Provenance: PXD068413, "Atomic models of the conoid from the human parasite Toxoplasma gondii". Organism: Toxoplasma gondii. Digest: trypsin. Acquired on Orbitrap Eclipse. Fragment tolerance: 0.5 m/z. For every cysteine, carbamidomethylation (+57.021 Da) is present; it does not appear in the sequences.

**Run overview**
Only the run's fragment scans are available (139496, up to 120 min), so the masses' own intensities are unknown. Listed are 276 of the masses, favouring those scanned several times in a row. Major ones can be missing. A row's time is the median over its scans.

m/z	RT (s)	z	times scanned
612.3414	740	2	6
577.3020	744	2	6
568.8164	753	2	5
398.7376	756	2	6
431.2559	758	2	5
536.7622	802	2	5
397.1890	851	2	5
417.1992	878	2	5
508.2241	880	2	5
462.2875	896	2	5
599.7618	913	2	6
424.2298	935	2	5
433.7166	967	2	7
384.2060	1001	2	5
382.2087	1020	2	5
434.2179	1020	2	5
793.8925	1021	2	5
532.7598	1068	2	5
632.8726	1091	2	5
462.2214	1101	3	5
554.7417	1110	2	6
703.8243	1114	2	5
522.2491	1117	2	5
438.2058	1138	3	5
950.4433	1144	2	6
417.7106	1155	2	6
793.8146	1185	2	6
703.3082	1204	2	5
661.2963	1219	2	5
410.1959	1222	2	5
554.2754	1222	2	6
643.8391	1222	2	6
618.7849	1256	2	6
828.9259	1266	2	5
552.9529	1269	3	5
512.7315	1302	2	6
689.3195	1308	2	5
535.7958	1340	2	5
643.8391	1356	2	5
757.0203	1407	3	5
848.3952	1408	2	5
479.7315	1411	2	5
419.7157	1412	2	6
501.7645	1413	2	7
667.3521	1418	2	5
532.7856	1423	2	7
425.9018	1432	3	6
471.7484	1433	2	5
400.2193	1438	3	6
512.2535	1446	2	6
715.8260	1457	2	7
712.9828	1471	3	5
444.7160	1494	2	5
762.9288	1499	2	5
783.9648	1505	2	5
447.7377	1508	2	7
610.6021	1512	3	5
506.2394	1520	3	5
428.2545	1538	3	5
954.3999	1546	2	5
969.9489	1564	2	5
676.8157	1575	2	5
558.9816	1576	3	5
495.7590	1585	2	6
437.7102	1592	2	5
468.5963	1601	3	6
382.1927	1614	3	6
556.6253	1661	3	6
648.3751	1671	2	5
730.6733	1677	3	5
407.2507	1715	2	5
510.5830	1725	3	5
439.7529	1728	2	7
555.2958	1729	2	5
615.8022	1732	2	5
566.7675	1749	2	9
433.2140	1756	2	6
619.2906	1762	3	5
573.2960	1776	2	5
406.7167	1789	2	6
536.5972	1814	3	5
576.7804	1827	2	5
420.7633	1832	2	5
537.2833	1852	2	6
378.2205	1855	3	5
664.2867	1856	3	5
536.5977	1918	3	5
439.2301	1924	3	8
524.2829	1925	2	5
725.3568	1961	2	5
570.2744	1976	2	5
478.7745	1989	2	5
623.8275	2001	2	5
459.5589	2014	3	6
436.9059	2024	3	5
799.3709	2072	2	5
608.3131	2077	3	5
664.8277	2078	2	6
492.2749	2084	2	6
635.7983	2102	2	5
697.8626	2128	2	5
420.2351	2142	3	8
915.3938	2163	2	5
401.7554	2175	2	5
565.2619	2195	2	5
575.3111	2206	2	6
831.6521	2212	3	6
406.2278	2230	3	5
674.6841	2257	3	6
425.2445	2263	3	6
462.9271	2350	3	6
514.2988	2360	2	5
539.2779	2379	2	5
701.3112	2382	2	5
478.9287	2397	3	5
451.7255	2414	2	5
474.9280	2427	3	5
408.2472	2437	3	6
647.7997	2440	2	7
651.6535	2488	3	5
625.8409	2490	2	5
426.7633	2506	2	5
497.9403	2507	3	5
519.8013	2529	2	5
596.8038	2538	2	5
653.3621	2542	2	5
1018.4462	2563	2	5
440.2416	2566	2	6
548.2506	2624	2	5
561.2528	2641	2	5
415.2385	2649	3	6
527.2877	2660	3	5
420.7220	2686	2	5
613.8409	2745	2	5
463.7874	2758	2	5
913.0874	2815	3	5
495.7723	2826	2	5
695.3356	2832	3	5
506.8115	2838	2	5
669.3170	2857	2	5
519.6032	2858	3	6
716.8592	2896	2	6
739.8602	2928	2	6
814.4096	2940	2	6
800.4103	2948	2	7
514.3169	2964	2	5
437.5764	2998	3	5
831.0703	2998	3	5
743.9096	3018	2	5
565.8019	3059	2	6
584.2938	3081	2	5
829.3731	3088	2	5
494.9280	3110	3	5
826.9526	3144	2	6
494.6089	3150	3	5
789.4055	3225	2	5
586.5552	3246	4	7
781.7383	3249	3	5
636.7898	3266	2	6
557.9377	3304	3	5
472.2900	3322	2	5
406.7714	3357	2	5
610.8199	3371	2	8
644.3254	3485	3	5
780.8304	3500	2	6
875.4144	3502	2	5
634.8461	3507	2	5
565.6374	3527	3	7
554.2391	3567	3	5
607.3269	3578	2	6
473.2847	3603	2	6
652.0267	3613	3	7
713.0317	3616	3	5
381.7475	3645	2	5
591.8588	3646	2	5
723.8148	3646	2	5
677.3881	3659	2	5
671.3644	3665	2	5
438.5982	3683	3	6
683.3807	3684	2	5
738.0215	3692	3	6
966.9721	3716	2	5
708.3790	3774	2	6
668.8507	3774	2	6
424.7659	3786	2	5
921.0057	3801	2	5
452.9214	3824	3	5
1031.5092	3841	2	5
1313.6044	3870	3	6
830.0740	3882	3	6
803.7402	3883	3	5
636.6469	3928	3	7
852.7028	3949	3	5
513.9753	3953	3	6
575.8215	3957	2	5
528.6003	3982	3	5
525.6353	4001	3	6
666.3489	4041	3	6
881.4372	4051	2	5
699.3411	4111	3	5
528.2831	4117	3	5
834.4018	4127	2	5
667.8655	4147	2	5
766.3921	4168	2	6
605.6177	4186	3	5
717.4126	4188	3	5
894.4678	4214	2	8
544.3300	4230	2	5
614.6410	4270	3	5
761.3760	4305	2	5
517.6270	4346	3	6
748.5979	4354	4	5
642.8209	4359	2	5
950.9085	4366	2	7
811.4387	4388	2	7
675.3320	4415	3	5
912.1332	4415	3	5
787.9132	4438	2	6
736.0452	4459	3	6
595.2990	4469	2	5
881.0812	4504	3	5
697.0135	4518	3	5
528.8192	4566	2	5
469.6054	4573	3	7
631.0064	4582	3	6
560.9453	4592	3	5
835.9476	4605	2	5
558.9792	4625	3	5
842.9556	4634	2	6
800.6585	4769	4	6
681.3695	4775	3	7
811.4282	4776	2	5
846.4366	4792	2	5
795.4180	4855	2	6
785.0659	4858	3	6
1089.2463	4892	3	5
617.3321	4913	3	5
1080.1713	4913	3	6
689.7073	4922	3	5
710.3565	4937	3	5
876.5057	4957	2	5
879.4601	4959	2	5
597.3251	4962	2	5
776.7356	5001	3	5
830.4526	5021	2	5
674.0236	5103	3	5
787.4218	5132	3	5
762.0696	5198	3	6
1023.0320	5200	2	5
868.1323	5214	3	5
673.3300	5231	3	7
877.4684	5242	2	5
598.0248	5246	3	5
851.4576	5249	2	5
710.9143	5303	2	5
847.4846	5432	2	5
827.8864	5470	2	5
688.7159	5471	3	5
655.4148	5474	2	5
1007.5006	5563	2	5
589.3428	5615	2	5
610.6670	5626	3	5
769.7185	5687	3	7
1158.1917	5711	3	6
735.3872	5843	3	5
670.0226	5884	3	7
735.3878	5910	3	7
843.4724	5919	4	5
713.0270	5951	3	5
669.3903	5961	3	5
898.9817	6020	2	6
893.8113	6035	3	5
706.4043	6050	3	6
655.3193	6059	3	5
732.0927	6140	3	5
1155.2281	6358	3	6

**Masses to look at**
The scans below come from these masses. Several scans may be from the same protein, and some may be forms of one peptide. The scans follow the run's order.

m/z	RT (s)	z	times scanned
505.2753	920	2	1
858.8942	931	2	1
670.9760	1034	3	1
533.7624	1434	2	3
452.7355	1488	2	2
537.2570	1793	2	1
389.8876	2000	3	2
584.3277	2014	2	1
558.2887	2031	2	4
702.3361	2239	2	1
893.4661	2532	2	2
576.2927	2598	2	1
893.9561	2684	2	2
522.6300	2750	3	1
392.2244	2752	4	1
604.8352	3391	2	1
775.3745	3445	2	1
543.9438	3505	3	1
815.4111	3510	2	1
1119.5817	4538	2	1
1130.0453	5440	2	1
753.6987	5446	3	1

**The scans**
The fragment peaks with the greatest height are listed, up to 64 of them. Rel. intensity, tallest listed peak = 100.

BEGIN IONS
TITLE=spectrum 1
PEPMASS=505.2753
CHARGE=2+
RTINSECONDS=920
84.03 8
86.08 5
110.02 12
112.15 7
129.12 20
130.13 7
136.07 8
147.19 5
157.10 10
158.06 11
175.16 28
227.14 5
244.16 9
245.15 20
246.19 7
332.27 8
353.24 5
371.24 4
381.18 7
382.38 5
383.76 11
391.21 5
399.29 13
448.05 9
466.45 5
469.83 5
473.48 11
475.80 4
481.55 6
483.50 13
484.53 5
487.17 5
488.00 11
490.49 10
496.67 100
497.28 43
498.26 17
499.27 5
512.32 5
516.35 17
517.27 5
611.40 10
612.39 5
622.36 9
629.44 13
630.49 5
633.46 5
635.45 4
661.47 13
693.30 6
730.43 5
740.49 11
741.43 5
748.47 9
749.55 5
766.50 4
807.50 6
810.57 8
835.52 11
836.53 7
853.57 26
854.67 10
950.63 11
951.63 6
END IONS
ID: RLEVYSSR - 99%
From: Cyclic nucleotide-binding domain-containing protein (TGME49_219070, S8EN17)
Fragment assignments:
m/z 175.16: y1
m/z 512.32: y4
m/z 611.40: y5
m/z 740.49: y6
m/z 853.57: y7
m/z 399.29: b3
m/z 661.47: b5
m/z 748.47: b6
m/z 835.52: b7
m/z 157.10: y1-H2O
m/z 244.16: y2-H2O
m/z 245.15: y2-NH3
m/z 332.27: y3-NH3
m/z 730.43: b6-H2O
m/z 129.12: a1
m/z 633.46: a5
m/z 807.50: a7
m/z 496.67: prec-H2O^2+
m/z 86.08: immonium L/I
m/z 136.07: immonium Y
m/z 612.39: y5 isotope
m/z 741.43: y6 isotope
m/z 749.55: b6 isotope
m/z 854.67: y7 isotope

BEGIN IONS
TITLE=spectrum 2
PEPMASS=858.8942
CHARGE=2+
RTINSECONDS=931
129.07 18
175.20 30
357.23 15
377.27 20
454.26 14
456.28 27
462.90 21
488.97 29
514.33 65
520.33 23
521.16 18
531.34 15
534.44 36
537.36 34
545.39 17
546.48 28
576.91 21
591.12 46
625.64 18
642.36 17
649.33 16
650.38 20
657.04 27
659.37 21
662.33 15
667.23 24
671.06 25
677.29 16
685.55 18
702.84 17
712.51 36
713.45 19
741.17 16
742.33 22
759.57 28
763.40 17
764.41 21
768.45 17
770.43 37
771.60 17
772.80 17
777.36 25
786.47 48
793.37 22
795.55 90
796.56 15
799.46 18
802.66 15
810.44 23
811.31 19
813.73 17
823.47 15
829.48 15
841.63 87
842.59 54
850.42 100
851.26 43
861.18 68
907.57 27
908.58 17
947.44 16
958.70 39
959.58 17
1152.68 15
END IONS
ID: LRADANEHCLCTEK - 99%
From: Cyclic nucleotide-binding domain-containing protein (TGME49_219070, S8EN17)
Fragment assignments:
m/z 377.27: y3
m/z 537.36: y4
m/z 650.38: y5
m/z 810.44: y6
m/z 947.44: y7
m/z 802.66: y13^2+
m/z 456.28: b4
m/z 770.43: b7
m/z 907.57: b8
m/z 534.44: b9^2+
m/z 591.12: b10^2+
m/z 671.06: b11^2+
m/z 1152.68: a10
m/z 793.37: y6-NH3 or y13-H2O^2+
m/z 771.60: b7 isotope
m/z 908.58: b8 isotope

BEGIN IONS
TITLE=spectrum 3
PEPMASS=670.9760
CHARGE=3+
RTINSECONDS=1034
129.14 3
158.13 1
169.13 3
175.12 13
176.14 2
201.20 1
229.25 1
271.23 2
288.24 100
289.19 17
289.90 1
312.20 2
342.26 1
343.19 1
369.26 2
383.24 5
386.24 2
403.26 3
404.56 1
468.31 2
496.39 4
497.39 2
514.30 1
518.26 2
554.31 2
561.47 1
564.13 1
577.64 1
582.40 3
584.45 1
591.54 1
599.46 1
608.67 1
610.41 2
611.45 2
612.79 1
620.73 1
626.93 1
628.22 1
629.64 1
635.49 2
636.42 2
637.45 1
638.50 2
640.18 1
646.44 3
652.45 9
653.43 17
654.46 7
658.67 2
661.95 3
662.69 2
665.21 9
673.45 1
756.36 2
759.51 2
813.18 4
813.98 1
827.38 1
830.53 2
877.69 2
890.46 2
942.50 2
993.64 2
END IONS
ID: QEEPGREATADASDGQPPR - 99%
From: Cyclic nucleotide-binding domain-containing protein (TGME49_219070, S8EN17)
Fragment assignments:
m/z 175.12: y1
m/z 652.45: y6-NH3
m/z 665.21: prec-H2O^3+

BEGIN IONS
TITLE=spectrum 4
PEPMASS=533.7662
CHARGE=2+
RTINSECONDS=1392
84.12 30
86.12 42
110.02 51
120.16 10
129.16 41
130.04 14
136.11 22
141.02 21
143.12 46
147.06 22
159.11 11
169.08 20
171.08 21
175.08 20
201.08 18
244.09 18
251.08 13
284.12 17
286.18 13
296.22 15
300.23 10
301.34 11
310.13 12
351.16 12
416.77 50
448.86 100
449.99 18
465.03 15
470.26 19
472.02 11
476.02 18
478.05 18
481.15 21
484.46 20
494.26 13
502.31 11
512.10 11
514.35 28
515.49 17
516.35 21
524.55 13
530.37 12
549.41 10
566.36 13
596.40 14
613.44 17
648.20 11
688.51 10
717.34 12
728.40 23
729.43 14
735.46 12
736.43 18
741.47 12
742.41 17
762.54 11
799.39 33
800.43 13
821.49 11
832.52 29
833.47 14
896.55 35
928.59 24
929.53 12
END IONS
ID: AVPADVYGM(+15.99)K - 99%
From: Cyclic nucleotide-binding domain-containing protein (TGME49_219070, S8EN17)
Fragment assignments:
m/z 147.06: y1
m/z 351.16: y3
m/z 514.35: y4
m/z 613.44: y5
m/z 728.40: y6
m/z 799.39: y7
m/z 896.55: y8
m/z 448.86: y8^2+
m/z 171.08: b2
m/z 129.16: y1-H2O
m/z 143.12: a2
m/z 136.11: immonium Y
m/z 729.43: y6 isotope
m/z 800.43: y7 isotope

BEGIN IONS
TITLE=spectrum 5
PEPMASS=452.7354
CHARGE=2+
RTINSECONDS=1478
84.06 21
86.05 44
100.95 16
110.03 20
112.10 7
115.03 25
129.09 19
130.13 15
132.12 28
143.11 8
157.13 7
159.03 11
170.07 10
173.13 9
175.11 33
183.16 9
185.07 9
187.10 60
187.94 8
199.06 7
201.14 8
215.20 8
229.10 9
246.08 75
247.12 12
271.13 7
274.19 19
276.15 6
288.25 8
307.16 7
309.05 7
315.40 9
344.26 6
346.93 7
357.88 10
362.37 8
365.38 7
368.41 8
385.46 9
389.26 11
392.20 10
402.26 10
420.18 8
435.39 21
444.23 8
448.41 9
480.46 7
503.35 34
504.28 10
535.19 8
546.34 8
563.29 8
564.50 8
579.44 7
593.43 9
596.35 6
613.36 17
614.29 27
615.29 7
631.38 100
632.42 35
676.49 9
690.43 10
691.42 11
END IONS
ID: SWQTNLR - 95%
From: Cyclic nucleotide-binding domain-containing protein (TGME49_219070, S8EN17)
Fragment assignments:
m/z 175.11: y1
m/z 288.25: y2
m/z 503.35: y4
m/z 631.38: y5
m/z 274.19: b2
m/z 157.13: y1-H2O
m/z 271.13: y2-NH3
m/z 613.36: y5-H2O
m/z 246.08: a2
m/z 402.26: b3 or y3
m/z 86.05: immonium L/I
m/z 159.03: immonium W
m/z 504.28: y4 isotope
m/z 632.42: y5 isotope

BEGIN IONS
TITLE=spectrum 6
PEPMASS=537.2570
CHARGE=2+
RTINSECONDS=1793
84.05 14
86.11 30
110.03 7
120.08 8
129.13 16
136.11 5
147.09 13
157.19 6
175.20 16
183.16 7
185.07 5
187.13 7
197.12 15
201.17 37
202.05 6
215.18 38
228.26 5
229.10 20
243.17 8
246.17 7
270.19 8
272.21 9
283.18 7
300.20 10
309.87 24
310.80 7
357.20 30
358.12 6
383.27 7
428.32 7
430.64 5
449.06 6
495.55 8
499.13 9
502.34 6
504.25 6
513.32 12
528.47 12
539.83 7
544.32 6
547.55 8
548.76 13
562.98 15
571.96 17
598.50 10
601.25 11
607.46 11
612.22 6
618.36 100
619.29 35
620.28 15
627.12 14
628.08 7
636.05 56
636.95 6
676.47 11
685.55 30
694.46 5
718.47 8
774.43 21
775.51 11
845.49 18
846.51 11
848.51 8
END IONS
ID: DLAGVPGCER - 70%
From: Cyclic nucleotide-binding domain-containing protein (TGME49_219070, S8EN17), if the peptide is right
Fragment assignments:
m/z 175.20: y1
m/z 618.36: y5
m/z 309.87: y5^2+
m/z 774.43: y7
m/z 845.49: y8
m/z 229.10: b2
m/z 300.20: b3
m/z 357.20: b4
m/z 157.19: y1-H2O
m/z 504.25: y4-NH3
m/z 283.18: b3-NH3
m/z 201.17: a2
m/z 272.21: a3
m/z 428.32: a5
m/z 528.47: prec-H2O^2+
m/z 86.11: immonium L/I
m/z 358.12: b4 isotope
m/z 619.29: y5 isotope
m/z 775.51: y7 isotope
m/z 846.51: y8 isotope

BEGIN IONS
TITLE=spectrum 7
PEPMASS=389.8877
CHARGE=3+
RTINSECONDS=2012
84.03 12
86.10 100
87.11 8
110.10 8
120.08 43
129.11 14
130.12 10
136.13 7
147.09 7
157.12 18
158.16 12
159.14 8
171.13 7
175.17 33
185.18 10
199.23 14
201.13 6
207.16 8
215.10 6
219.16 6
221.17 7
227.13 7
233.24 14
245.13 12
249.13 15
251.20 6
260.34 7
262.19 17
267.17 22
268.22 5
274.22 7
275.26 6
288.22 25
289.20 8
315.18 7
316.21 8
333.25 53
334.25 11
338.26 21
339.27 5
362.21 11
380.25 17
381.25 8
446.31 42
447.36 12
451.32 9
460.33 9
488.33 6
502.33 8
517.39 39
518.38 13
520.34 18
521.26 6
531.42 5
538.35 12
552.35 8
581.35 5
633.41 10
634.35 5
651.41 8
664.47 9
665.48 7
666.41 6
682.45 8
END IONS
ID: EHLASLALASR - 99%
From: Cyclic nucleotide-binding domain-containing protein (TGME49_219070, S8EN17)
Fragment assignments:
m/z 175.17: y1
m/z 262.19: y2
m/z 333.25: y3
m/z 446.31: y4
m/z 517.39: y5
m/z 267.17: b2
m/z 380.25: b3
m/z 538.35: b5
m/z 651.41: b6
m/z 157.12: y1-H2O
m/z 245.13: y2-NH3
m/z 315.18: y3-H2O
m/z 249.13: b2-H2O
m/z 633.41: b6-H2O
m/z 451.32: b4 or y9^2+
m/z 86.10: immonium L/I
m/z 110.10: immonium H
m/z 447.36: y4 isotope
m/z 518.38: y5 isotope
m/z 634.35: b6-H2O isotope

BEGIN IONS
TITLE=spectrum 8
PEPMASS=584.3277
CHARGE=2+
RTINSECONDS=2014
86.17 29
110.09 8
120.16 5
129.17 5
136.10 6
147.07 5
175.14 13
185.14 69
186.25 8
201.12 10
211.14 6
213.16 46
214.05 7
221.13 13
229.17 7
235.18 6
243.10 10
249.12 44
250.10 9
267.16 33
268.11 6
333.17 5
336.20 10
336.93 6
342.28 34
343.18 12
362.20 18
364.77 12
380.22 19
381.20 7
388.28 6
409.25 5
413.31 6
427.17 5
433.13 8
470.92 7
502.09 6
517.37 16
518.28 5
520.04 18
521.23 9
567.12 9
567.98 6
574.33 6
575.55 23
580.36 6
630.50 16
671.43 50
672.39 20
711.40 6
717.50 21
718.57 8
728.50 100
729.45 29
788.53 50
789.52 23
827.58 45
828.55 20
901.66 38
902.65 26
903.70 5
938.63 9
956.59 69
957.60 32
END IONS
The same neutral mass as scan 7, in a different charge state and at about the same time. The peaks in common include that scan's b2, b3, y1, y3 and y5.
ID: EHLASLALASR - 99%
From: Cyclic nucleotide-binding domain-containing protein (TGME49_219070, S8EN17)
Fragment assignments:
m/z 175.14: y1
m/z 333.17: y3
m/z 517.37: y5
m/z 630.50: y6
m/z 717.50: y7
m/z 788.53: y8
m/z 901.66: y9
m/z 520.04: y10^2+
m/z 267.16: b2
m/z 380.22: b3
m/z 249.12: b2-H2O
m/z 362.20: b3-H2O
m/z 433.13: b4-H2O
m/z 575.55: prec-H2O^2+
m/z 86.17: immonium L/I
m/z 110.09: immonium H
m/z 381.20: b3 isotope
m/z 518.28: y5 isotope
m/z 718.57: y7 isotope
m/z 789.52: y8 isotope
m/z 902.65: y9 isotope

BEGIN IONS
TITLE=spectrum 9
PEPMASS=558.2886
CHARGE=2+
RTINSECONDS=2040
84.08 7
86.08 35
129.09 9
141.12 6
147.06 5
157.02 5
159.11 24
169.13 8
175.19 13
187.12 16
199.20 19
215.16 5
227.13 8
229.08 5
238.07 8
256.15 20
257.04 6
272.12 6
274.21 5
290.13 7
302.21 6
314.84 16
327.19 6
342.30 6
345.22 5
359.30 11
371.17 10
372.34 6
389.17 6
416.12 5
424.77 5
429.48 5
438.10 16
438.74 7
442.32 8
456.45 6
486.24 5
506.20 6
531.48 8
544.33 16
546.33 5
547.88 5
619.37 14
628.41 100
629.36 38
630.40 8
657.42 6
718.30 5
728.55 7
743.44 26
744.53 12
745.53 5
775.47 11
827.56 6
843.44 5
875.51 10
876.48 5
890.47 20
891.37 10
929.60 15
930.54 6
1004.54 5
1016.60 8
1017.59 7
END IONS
ID: VSSVDPGDALR - 99%
From: Cyclic nucleotide-binding domain-containing protein (TGME49_219070, S8EN17)
Fragment assignments:
m/z 175.19: y1
m/z 359.30: y3
m/z 531.48: y5
m/z 628.41: y6
m/z 314.84: y6^2+
m/z 743.44: y7
m/z 929.60: y9
m/z 1016.60: y10
m/z 187.12: b2
m/z 274.21: b3
m/z 342.30: y3-NH3
m/z 169.13: b2-H2O
m/z 256.15: b3-H2O
m/z 159.11: a2
m/z 345.22: a4
m/z 86.08: immonium L/I
m/z 629.36: y6 isotope
m/z 744.53: y7 isotope
m/z 930.54: y9 isotope

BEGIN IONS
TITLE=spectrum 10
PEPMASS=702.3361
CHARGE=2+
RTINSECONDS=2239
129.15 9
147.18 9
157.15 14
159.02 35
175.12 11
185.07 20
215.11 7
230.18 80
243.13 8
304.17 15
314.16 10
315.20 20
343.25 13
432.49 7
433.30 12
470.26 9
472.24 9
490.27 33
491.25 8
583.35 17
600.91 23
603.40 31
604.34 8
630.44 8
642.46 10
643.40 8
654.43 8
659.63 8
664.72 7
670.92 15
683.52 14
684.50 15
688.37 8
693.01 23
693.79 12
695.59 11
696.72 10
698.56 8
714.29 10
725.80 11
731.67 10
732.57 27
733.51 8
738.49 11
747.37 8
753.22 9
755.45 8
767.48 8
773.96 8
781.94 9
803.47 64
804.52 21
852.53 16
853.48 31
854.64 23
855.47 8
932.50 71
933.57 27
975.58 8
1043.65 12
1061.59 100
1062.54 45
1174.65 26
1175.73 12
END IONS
ID: TGAIEEAELGEER - 99%
From: Cyclic nucleotide-binding domain-containing protein (TGME49_219070, S8EN17)
Fragment assignments:
m/z 175.12: y1
m/z 304.17: y2
m/z 433.30: y3
m/z 490.27: y4
m/z 603.40: y5
m/z 803.47: y7
m/z 932.50: y8
m/z 1061.59: y9
m/z 1174.65: y10
m/z 159.02: b2
m/z 230.18: b3
m/z 343.25: b4
m/z 157.15: y1-H2O
m/z 583.35: b6-H2O
m/z 654.43: b7-H2O
m/z 315.20: a4
m/z 472.24: b5 or y4-H2O
m/z 491.25: y4 isotope
m/z 604.34: y5 isotope
m/z 804.52: y7 isotope
m/z 933.57: y8 isotope
m/z 1062.54: y9 isotope
m/z 1175.73: y10 isotope

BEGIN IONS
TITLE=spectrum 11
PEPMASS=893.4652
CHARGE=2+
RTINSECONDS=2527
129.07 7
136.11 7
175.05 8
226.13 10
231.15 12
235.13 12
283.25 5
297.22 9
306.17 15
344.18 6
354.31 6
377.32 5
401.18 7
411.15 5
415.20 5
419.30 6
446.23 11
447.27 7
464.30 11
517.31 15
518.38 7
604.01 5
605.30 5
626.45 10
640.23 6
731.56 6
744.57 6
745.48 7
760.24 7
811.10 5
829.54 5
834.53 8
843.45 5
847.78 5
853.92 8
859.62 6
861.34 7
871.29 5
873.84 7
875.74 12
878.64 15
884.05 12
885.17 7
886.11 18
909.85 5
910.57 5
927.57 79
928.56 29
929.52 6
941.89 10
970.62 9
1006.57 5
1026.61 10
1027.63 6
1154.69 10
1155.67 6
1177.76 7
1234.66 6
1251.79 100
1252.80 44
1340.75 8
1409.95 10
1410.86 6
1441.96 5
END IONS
ID: YAAAGTPGAVPNAQTQLR - 99%
From: Cyclic nucleotide-binding domain-containing protein (TGME49_219070, S8EN17)
Fragment assignments:
m/z 175.05: y1
m/z 927.57: y8
m/z 1026.61: y9
m/z 1154.69: y11
m/z 1251.79: y12
m/z 626.45: y12^2+
m/z 1409.95: y14
m/z 235.13: b2
m/z 306.17: b3
m/z 377.32: b4
m/z 859.62: b10
m/z 910.57: y8-NH3
m/z 1234.66: y12-NH3
m/z 517.31: y4 or b6-H2O
m/z 928.56: y8 isotope
m/z 1027.63: y9 isotope
m/z 1155.67: y11 isotope
m/z 1252.80: y12 isotope
m/z 1410.86: y14 isotope

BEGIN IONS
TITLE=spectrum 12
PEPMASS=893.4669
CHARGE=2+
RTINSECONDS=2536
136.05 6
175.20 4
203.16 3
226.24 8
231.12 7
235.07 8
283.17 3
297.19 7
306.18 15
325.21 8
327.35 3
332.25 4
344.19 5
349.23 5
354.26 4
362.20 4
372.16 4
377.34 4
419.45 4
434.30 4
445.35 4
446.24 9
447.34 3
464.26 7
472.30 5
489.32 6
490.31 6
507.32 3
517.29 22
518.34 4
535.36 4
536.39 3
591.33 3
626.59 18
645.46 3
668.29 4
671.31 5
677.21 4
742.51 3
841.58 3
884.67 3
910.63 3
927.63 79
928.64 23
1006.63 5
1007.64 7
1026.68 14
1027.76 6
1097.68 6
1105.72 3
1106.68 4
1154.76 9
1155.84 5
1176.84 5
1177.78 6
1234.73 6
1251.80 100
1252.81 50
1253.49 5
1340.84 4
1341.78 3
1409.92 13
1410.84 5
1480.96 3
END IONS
Same precursor as scan 11 and at about the same time. The peaks in common include scan 11's b4, y1, y8, y9, y11, y12, y12^2+ and y14.
ID: YAAAGTPGAVPNAQTQLR - 99%
From: Cyclic nucleotide-binding domain-containing protein (TGME49_219070, S8EN17)
Fragment assignments:
m/z 175.20: y1
m/z 645.46: y5
m/z 927.63: y8
m/z 1026.68: y9
m/z 1097.68: y10
m/z 1154.76: y11
m/z 1251.80: y12
m/z 626.59: y12^2+
m/z 1409.92: y14
m/z 235.07: b2
m/z 306.18: b3
m/z 377.34: b4
m/z 434.30: b5
m/z 535.36: b6
m/z 910.63: y8-NH3
m/z 1234.73: y12-NH3
m/z 517.29: b6-H2O
m/z 671.31: b8-H2O
m/z 742.51: b9-H2O
m/z 841.58: b10-H2O
m/z 349.23: a4
m/z 507.32: a6
m/z 884.67: prec-H2O^2+
m/z 928.64: y8 isotope
m/z 1027.76: y9 isotope
m/z 1155.84: y11 isotope
m/z 1252.81: y12 isotope
m/z 1410.84: y14 isotope

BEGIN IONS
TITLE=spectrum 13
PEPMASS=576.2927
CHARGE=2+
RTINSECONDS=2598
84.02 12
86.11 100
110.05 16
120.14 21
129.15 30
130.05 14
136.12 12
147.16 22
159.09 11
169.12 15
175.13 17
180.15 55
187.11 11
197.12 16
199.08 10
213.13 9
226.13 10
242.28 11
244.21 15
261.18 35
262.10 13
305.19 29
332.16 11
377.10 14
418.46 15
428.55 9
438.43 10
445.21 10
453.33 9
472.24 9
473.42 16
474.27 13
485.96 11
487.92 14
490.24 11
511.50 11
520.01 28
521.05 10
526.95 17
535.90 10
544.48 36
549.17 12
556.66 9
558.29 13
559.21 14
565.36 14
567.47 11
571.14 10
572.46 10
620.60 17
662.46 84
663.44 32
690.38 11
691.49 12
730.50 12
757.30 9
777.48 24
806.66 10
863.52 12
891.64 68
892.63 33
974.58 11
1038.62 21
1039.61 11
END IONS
ID: IM(+15.99)NDPFLSAK - 99%
From: Cyclic nucleotide-binding domain-containing protein (TGME49_219070, S8EN17)
Fragment assignments:
m/z 147.16: y1
m/z 305.19: y3
m/z 418.46: y4
m/z 565.36: y5
m/z 662.46: y6
m/z 777.48: y7
m/z 891.64: y8
m/z 1038.62: y9
m/z 520.01: y9^2+
m/z 261.18: b2
m/z 490.24: b4
m/z 129.15: y1-H2O
m/z 472.24: b4-H2O
m/z 567.47: prec-H2O^2+
m/z 120.14: immonium F
m/z 663.44: y6 isotope
m/z 892.63: y8 isotope
m/z 1039.61: y9 isotope

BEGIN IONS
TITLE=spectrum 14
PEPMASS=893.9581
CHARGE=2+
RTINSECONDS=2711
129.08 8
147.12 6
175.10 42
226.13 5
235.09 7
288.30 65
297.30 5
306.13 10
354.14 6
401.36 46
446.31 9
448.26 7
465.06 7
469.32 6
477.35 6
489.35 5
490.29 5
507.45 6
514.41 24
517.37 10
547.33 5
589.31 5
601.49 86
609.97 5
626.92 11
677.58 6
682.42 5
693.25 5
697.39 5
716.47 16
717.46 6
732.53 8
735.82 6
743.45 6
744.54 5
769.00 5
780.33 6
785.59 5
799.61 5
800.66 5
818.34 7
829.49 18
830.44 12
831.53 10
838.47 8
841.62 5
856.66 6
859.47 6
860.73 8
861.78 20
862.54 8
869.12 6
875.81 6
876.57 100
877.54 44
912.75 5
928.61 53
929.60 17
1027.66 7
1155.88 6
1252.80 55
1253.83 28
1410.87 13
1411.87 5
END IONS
Against scan 12, this peptide measures about 0.98 Da heavier. The peaks in common include that scan's b2, b3, y1 and y12^2+.
ID: YAAAGTPGAVPN(+0.98)AQTQLR - 85%
From: Cyclic nucleotide-binding domain-containing protein (TGME49_219070, S8EN17)
Fragment assignments:
m/z 175.10: y1
m/z 288.30: y2
m/z 716.47: y6
m/z 831.53: y7
m/z 928.61: y8
m/z 1027.66: y9
m/z 514.41: y9^2+
m/z 1252.80: y12
m/z 626.92: y12^2+
m/z 677.58: y13^2+
m/z 1410.87: y14
m/z 235.09: b2
m/z 306.13: b3
m/z 859.47: b10
m/z 743.45: b9-NH3
m/z 841.62: b10-H2O
m/z 507.45: a6
m/z 517.37: y4 or b6-H2O
m/z 732.53: y15-H2O^2+ or a9
m/z 717.46: y6 isotope
m/z 929.60: y8 isotope
m/z 1253.83: y12 isotope
m/z 1411.87: y14 isotope

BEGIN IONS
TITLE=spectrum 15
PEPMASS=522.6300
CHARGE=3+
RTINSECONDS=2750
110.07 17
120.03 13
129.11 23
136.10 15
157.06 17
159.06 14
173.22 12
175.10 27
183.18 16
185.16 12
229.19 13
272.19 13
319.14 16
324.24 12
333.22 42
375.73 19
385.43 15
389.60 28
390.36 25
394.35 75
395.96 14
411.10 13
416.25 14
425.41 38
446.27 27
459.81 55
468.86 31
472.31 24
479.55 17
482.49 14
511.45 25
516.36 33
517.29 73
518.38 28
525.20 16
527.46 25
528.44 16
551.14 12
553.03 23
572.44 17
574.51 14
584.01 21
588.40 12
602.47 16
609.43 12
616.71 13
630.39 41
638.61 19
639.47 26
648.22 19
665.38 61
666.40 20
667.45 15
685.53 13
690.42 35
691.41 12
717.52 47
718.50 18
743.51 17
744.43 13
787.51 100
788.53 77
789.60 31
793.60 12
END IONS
Against scan 7, this peptide measures about 398.23 Da heavier. The peaks in common include that scan's y1, y3, y4 and y5. Moved by the same mass: that scan's b2 to 665.38 (b5 here).
ID: ELREHLASLALASR - 99%
From: Cyclic nucleotide-binding domain-containing protein (TGME49_219070, S8EN17)
Fragment assignments:
m/z 175.10: y1
m/z 333.22: y3
m/z 446.27: y4
m/z 517.29: y5
m/z 630.39: y6
m/z 717.52: y7
m/z 665.38: b5
m/z 425.41: b7^2+
m/z 468.86: b8^2+
m/z 459.81: b8-H2O^2+
m/z 110.07: immonium H
m/z 518.38: y5 isotope
m/z 666.40: b5 isotope
m/z 718.50: y7 isotope

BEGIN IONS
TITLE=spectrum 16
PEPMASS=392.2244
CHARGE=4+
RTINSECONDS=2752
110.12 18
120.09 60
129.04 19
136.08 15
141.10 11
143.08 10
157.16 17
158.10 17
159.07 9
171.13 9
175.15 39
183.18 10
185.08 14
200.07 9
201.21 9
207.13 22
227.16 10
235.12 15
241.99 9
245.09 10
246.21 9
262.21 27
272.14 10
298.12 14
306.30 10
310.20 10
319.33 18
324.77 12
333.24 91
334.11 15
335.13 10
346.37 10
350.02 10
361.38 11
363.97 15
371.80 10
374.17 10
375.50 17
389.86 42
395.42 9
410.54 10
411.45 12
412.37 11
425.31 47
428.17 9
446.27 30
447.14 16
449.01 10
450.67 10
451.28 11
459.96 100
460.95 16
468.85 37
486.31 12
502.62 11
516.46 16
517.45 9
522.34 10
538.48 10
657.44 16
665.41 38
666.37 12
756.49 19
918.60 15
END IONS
Same neutral mass as scan 15, at another charge and at about the same time. The peaks in common include scan 15's b5, b7^2+, b8^2+, y1, y3 and y4.
ID: ELREHLASLALASR - 99%
From: Cyclic nucleotide-binding domain-containing protein (TGME49_219070, S8EN17)
Fragment assignments:
m/z 175.15: y1
m/z 262.21: y2
m/z 333.24: y3
m/z 446.27: y4
m/z 451.28: y9^2+
m/z 665.41: b5
m/z 389.86: b6^2+
m/z 425.31: b7^2+
m/z 468.85: b8^2+
m/z 157.16: y1-H2O
m/z 459.96: b8-H2O^2+
m/z 516.46: b9-H2O^2+
m/z 110.12: immonium H
m/z 666.37: b5 isotope

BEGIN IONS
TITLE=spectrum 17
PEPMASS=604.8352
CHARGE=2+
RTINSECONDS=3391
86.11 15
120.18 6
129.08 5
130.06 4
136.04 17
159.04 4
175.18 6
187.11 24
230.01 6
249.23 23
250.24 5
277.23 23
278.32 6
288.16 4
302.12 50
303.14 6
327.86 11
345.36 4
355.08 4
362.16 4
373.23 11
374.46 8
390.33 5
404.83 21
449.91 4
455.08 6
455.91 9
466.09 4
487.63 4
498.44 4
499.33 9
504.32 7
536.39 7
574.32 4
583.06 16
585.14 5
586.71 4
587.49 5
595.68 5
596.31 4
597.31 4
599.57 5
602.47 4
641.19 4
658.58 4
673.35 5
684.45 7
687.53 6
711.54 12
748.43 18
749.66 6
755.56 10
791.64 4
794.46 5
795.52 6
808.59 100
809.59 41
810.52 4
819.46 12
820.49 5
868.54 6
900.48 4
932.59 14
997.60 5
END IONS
ID: GEDVPGPVAVLR - 99%
From: Cyclic nucleotide-binding domain-containing protein (TGME49_219070, S8EN17)
Fragment assignments:
m/z 175.18: y1
m/z 288.16: y2
m/z 327.86: y6^2+
m/z 711.54: y7
m/z 808.59: y8
m/z 404.83: y8^2+
m/z 187.11: b2
m/z 302.12: b3
m/z 159.04: a2
m/z 373.23: a4
m/z 794.46: a9
m/z 86.11: immonium L/I
m/z 809.59: y8 isotope

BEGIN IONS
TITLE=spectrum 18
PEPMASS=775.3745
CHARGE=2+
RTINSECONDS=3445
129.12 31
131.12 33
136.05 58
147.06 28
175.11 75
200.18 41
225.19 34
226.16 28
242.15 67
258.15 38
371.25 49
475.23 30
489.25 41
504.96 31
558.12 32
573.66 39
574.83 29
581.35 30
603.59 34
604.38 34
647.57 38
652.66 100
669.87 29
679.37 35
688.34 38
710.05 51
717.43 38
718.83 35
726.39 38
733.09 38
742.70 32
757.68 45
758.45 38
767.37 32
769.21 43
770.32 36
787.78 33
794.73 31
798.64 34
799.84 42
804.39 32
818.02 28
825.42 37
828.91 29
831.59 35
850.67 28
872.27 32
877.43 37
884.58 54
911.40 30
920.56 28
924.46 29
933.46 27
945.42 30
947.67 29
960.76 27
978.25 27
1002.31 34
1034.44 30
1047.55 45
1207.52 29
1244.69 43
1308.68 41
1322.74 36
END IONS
ID: LQELM(+15.99)DSLDDNLK - 99%
From: Cyclic nucleotide-binding domain-containing protein (TGME49_219070, S8EN17)
Fragment assignments:
m/z 147.06: y1
m/z 489.25: y4
m/z 604.38: y5
m/z 717.43: y6
m/z 804.39: y7
m/z 1308.68: y11
m/z 718.83: y12^2+
m/z 242.15: b2
m/z 371.25: b3
m/z 129.12: y1-H2O
m/z 581.35: y10-H2O^2+
m/z 225.19: b2-NH3

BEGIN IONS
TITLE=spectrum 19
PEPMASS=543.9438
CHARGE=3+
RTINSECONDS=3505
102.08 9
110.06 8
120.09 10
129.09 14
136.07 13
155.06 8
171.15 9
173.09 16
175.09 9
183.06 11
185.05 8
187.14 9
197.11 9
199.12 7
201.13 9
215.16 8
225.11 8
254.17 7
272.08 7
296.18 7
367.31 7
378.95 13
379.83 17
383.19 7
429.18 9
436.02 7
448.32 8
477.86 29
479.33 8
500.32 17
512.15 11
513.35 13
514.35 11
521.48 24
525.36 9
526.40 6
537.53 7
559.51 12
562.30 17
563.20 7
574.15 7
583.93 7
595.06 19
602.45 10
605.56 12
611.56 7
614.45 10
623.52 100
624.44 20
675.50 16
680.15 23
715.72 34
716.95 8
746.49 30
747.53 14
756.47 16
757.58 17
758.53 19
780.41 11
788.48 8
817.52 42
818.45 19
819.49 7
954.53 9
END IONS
ID: EAALGFSHAALNCLR - 99%
From: Cyclic nucleotide-binding domain-containing protein (TGME49_219070, S8EN17)
Fragment assignments:
m/z 175.09: y1
m/z 448.32: y3
m/z 562.30: y4
m/z 675.50: y5
m/z 746.49: y6
m/z 817.52: y7
m/z 954.53: y8
m/z 477.86: y8^2+
m/z 521.48: y9^2+
m/z 595.06: y10^2+
m/z 623.52: y11^2+
m/z 680.15: y12^2+
m/z 715.72: y13^2+
m/z 201.13: b2
m/z 272.08: b3
m/z 183.06: b2-H2O
m/z 254.17: b3-H2O
m/z 367.31: b4-H2O
m/z 102.08: a1
m/z 173.09: a2
m/z 110.06: immonium H
m/z 120.09: immonium F
m/z 563.20: y4 isotope
m/z 747.53: y6 isotope
m/z 818.45: y7 isotope

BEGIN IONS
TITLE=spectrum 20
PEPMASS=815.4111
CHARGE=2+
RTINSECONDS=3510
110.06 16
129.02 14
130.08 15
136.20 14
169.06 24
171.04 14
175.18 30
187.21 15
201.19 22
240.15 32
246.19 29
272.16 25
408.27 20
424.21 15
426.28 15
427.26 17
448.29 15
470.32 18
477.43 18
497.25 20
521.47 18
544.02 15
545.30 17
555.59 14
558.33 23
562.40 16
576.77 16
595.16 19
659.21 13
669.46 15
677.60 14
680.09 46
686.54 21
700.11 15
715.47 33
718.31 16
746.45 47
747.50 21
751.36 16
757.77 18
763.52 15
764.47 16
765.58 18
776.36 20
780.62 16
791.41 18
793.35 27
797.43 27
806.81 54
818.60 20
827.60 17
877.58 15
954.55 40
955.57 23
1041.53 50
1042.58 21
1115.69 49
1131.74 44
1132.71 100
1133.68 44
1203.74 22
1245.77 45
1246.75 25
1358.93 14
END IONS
Same neutral mass as scan 19, at another charge and at about the same time. The peaks in common include that scan's y1, y3, y4, y6, y8, y9^2+, y12^2+ and y13^2+.
ID: EAALGFSHAALNCLR - 99%
From: Cyclic nucleotide-binding domain-containing protein (TGME49_219070, S8EN17)
Fragment assignments:
m/z 175.18: y1
m/z 448.29: y3
m/z 562.40: y4
m/z 746.45: y6
m/z 954.55: y8
m/z 1041.53: y9
m/z 521.47: y9^2+
m/z 1245.77: y11
m/z 680.09: y12^2+
m/z 715.47: y13^2+
m/z 201.19: b2
m/z 272.16: b3
m/z 545.30: y4-NH3
m/z 424.21: b5-H2O
m/z 806.81: prec-H2O^2+
m/z 110.06: immonium H
m/z 747.50: y6 isotope
m/z 1042.58: y9 isotope
m/z 1246.75: y11 isotope

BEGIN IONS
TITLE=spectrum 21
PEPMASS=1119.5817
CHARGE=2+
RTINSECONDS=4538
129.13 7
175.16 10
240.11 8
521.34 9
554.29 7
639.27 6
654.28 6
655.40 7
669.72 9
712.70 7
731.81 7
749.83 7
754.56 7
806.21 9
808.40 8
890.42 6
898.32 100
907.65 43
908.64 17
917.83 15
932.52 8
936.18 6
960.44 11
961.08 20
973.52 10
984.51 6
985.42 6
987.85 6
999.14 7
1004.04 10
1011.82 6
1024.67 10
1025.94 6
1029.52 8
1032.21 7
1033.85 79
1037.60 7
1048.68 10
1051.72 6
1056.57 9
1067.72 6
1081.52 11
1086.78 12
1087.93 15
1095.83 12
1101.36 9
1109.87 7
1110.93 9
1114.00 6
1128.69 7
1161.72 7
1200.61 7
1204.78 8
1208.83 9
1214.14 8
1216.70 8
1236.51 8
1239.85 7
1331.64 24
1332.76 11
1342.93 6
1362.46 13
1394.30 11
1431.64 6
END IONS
Relative to scan 17, this peptide measures about 1029.49 Da heavier. Shared peaks include scan 17's y1 and y8. Shifted by that mass: that scan's b2 to 1216.70 (b12 here), b3 to 1331.64 (b13 here).
ID: GDVGDSPVFRGEDVPGPVAVLR - 99%
From: Cyclic nucleotide-binding domain-containing protein (TGME49_219070, S8EN17)
Fragment assignments:
m/z 175.16: y1
m/z 808.40: y8
m/z 907.65: y9
m/z 1208.83: y12
m/z 806.21: y15^2+
m/z 898.32: y17^2+
m/z 1033.85: y20^2+
m/z 1216.70: b12
m/z 1331.64: b13
m/z 1110.93: prec-H2O^2+
m/z 908.64: y9 isotope
m/z 1332.76: b13 isotope

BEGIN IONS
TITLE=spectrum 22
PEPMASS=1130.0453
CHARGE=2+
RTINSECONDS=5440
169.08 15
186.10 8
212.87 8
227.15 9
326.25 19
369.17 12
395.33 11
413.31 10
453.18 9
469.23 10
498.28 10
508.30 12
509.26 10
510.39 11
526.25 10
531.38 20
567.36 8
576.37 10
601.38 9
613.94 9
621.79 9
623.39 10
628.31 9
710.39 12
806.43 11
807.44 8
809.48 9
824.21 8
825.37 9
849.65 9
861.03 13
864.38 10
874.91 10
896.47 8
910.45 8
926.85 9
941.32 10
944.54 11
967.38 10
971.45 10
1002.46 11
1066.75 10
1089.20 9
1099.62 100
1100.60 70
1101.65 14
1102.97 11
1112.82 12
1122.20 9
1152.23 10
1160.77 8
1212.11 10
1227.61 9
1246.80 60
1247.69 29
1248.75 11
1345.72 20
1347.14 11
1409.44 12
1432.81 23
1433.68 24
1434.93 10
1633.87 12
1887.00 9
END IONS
ID: SVDPVESLSVFPPVCDVCPR - 90%
From: Cyclic nucleotide-binding domain-containing protein (TGME49_219070, S8EN17)
Fragment assignments:
m/z 531.38: y4
m/z 806.43: y6
m/z 1002.46: y8
m/z 1099.62: y9
m/z 1246.80: y10
m/z 1345.72: y11
m/z 1432.81: y12
m/z 498.28: b5
m/z 1160.77: b11
m/z 628.31: y5-H2O
m/z 809.48: b8-H2O
m/z 896.47: b9-H2O
m/z 1100.60: y9 isotope
m/z 1247.69: y10 isotope
m/z 1433.68: y12 isotope

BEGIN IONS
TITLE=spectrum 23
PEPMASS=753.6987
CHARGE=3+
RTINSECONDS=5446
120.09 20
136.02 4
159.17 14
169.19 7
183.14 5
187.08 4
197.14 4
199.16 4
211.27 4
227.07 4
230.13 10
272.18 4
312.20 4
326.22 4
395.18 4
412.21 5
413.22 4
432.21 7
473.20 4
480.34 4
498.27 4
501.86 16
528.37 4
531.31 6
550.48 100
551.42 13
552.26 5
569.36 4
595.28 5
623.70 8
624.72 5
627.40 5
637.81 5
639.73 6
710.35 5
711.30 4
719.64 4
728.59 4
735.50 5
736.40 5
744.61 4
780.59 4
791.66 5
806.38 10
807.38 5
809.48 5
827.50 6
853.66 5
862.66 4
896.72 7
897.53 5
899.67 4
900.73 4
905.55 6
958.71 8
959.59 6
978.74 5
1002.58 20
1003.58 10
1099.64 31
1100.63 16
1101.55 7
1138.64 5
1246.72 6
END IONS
The same neutral mass as scan 22, in a different charge state and at about the same time. The peaks in common include that scan's y4, y6, y8, y9 and y10.
ID: SVDPVESLSVFPPVCDVCPR - 99%
From: Cyclic nucleotide-binding domain-containing protein (TGME49_219070, S8EN17)
Fragment assignments:
m/z 272.18: y2
m/z 432.21: y3
m/z 531.31: y4
m/z 806.38: y6
m/z 1002.58: y8
m/z 501.86: y8^2+
m/z 1099.64: y9
m/z 550.48: y9^2+
m/z 1246.72: y10
m/z 627.40: b6
m/z 827.50: b8
m/z 169.19: b2-H2O
m/z 480.34: b5-H2O
m/z 809.48: b8-H2O
m/z 159.17: a2
m/z 120.09: immonium F
m/z 807.38: y6 isotope
m/z 1003.58: y8 isotope
m/z 1100.63: y9 isotope

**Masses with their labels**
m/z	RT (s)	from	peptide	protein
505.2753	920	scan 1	RLEVYSSR	Cyclic nucleotide-binding domain-containing protein (S8EN17)
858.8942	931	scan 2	LRADANEHCLCTEK	Cyclic nucleotide-binding domain-containing protein (S8EN17)
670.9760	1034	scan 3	QEEPGREATADASDGQPPR	Cyclic nucleotide-binding domain-containing protein (S8EN17)
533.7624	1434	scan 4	AVPADVYGM(+15.99)K	Cyclic nucleotide-binding domain-containing protein (S8EN17)
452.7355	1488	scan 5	SWQTNLR	Cyclic nucleotide-binding domain-containing protein (S8EN17)
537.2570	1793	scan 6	DLAGVPGCER (uncertain)	Cyclic nucleotide-binding domain-containing protein (S8EN17), if the peptide is right
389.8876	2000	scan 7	EHLASLALASR	Cyclic nucleotide-binding domain-containing protein (S8EN17)
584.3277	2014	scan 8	EHLASLALASR	Cyclic nucleotide-binding domain-containing protein (S8EN17)
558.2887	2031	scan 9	VSSVDPGDALR	Cyclic nucleotide-binding domain-containing protein (S8EN17)
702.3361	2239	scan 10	TGAIEEAELGEER	Cyclic nucleotide-binding domain-containing protein (S8EN17)
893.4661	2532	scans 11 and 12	YAAAGTPGAVPNAQTQLR	Cyclic nucleotide-binding domain-containing protein (S8EN17)
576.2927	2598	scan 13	IM(+15.99)NDPFLSAK	Cyclic nucleotide-binding domain-containing protein (S8EN17)
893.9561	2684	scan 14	YAAAGTPGAVPN(+0.98)AQTQLR	Cyclic nucleotide-binding domain-containing protein (S8EN17)
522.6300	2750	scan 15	ELREHLASLALASR	Cyclic nucleotide-binding domain-containing protein (S8EN17)
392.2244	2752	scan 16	ELREHLASLALASR	Cyclic nucleotide-binding domain-containing protein (S8EN17)
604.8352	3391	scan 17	GEDVPGPVAVLR	Cyclic nucleotide-binding domain-containing protein (S8EN17)
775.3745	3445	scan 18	LQELM(+15.99)DSLDDNLK	Cyclic nucleotide-binding domain-containing protein (S8EN17)
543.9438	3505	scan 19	EAALGFSHAALNCLR	Cyclic nucleotide-binding domain-containing protein (S8EN17)
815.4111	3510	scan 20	EAALGFSHAALNCLR	Cyclic nucleotide-binding domain-containing protein (S8EN17)
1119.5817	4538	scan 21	GDVGDSPVFRGEDVPGPVAVLR	Cyclic nucleotide-binding domain-containing protein (S8EN17)
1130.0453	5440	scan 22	SVDPVESLSVFPPVCDVCPR	Cyclic nucleotide-binding domain-containing protein (S8EN17)
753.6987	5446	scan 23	SVDPVESLSVFPPVCDVCPR	Cyclic nucleotide-binding domain-containing protein (S8EN17)

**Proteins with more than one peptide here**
- Scans 1, 2, 3, 4, 5, 7, 8, 9, 10, 11, 12, 13, 14, 15, 16, 17, 18, 19, 20, 21, 22 and 23: 16 peptides of Cyclic nucleotide-binding domain-containing protein (TGME49_219070, S8EN17). These scans cover residues 165-186, 193-219, 258-285, 314-320, 325-338, 390-397, 426-456, 490-514, 584-596 and 949-967 of its 2720 residues. Scan 6 may belong here too.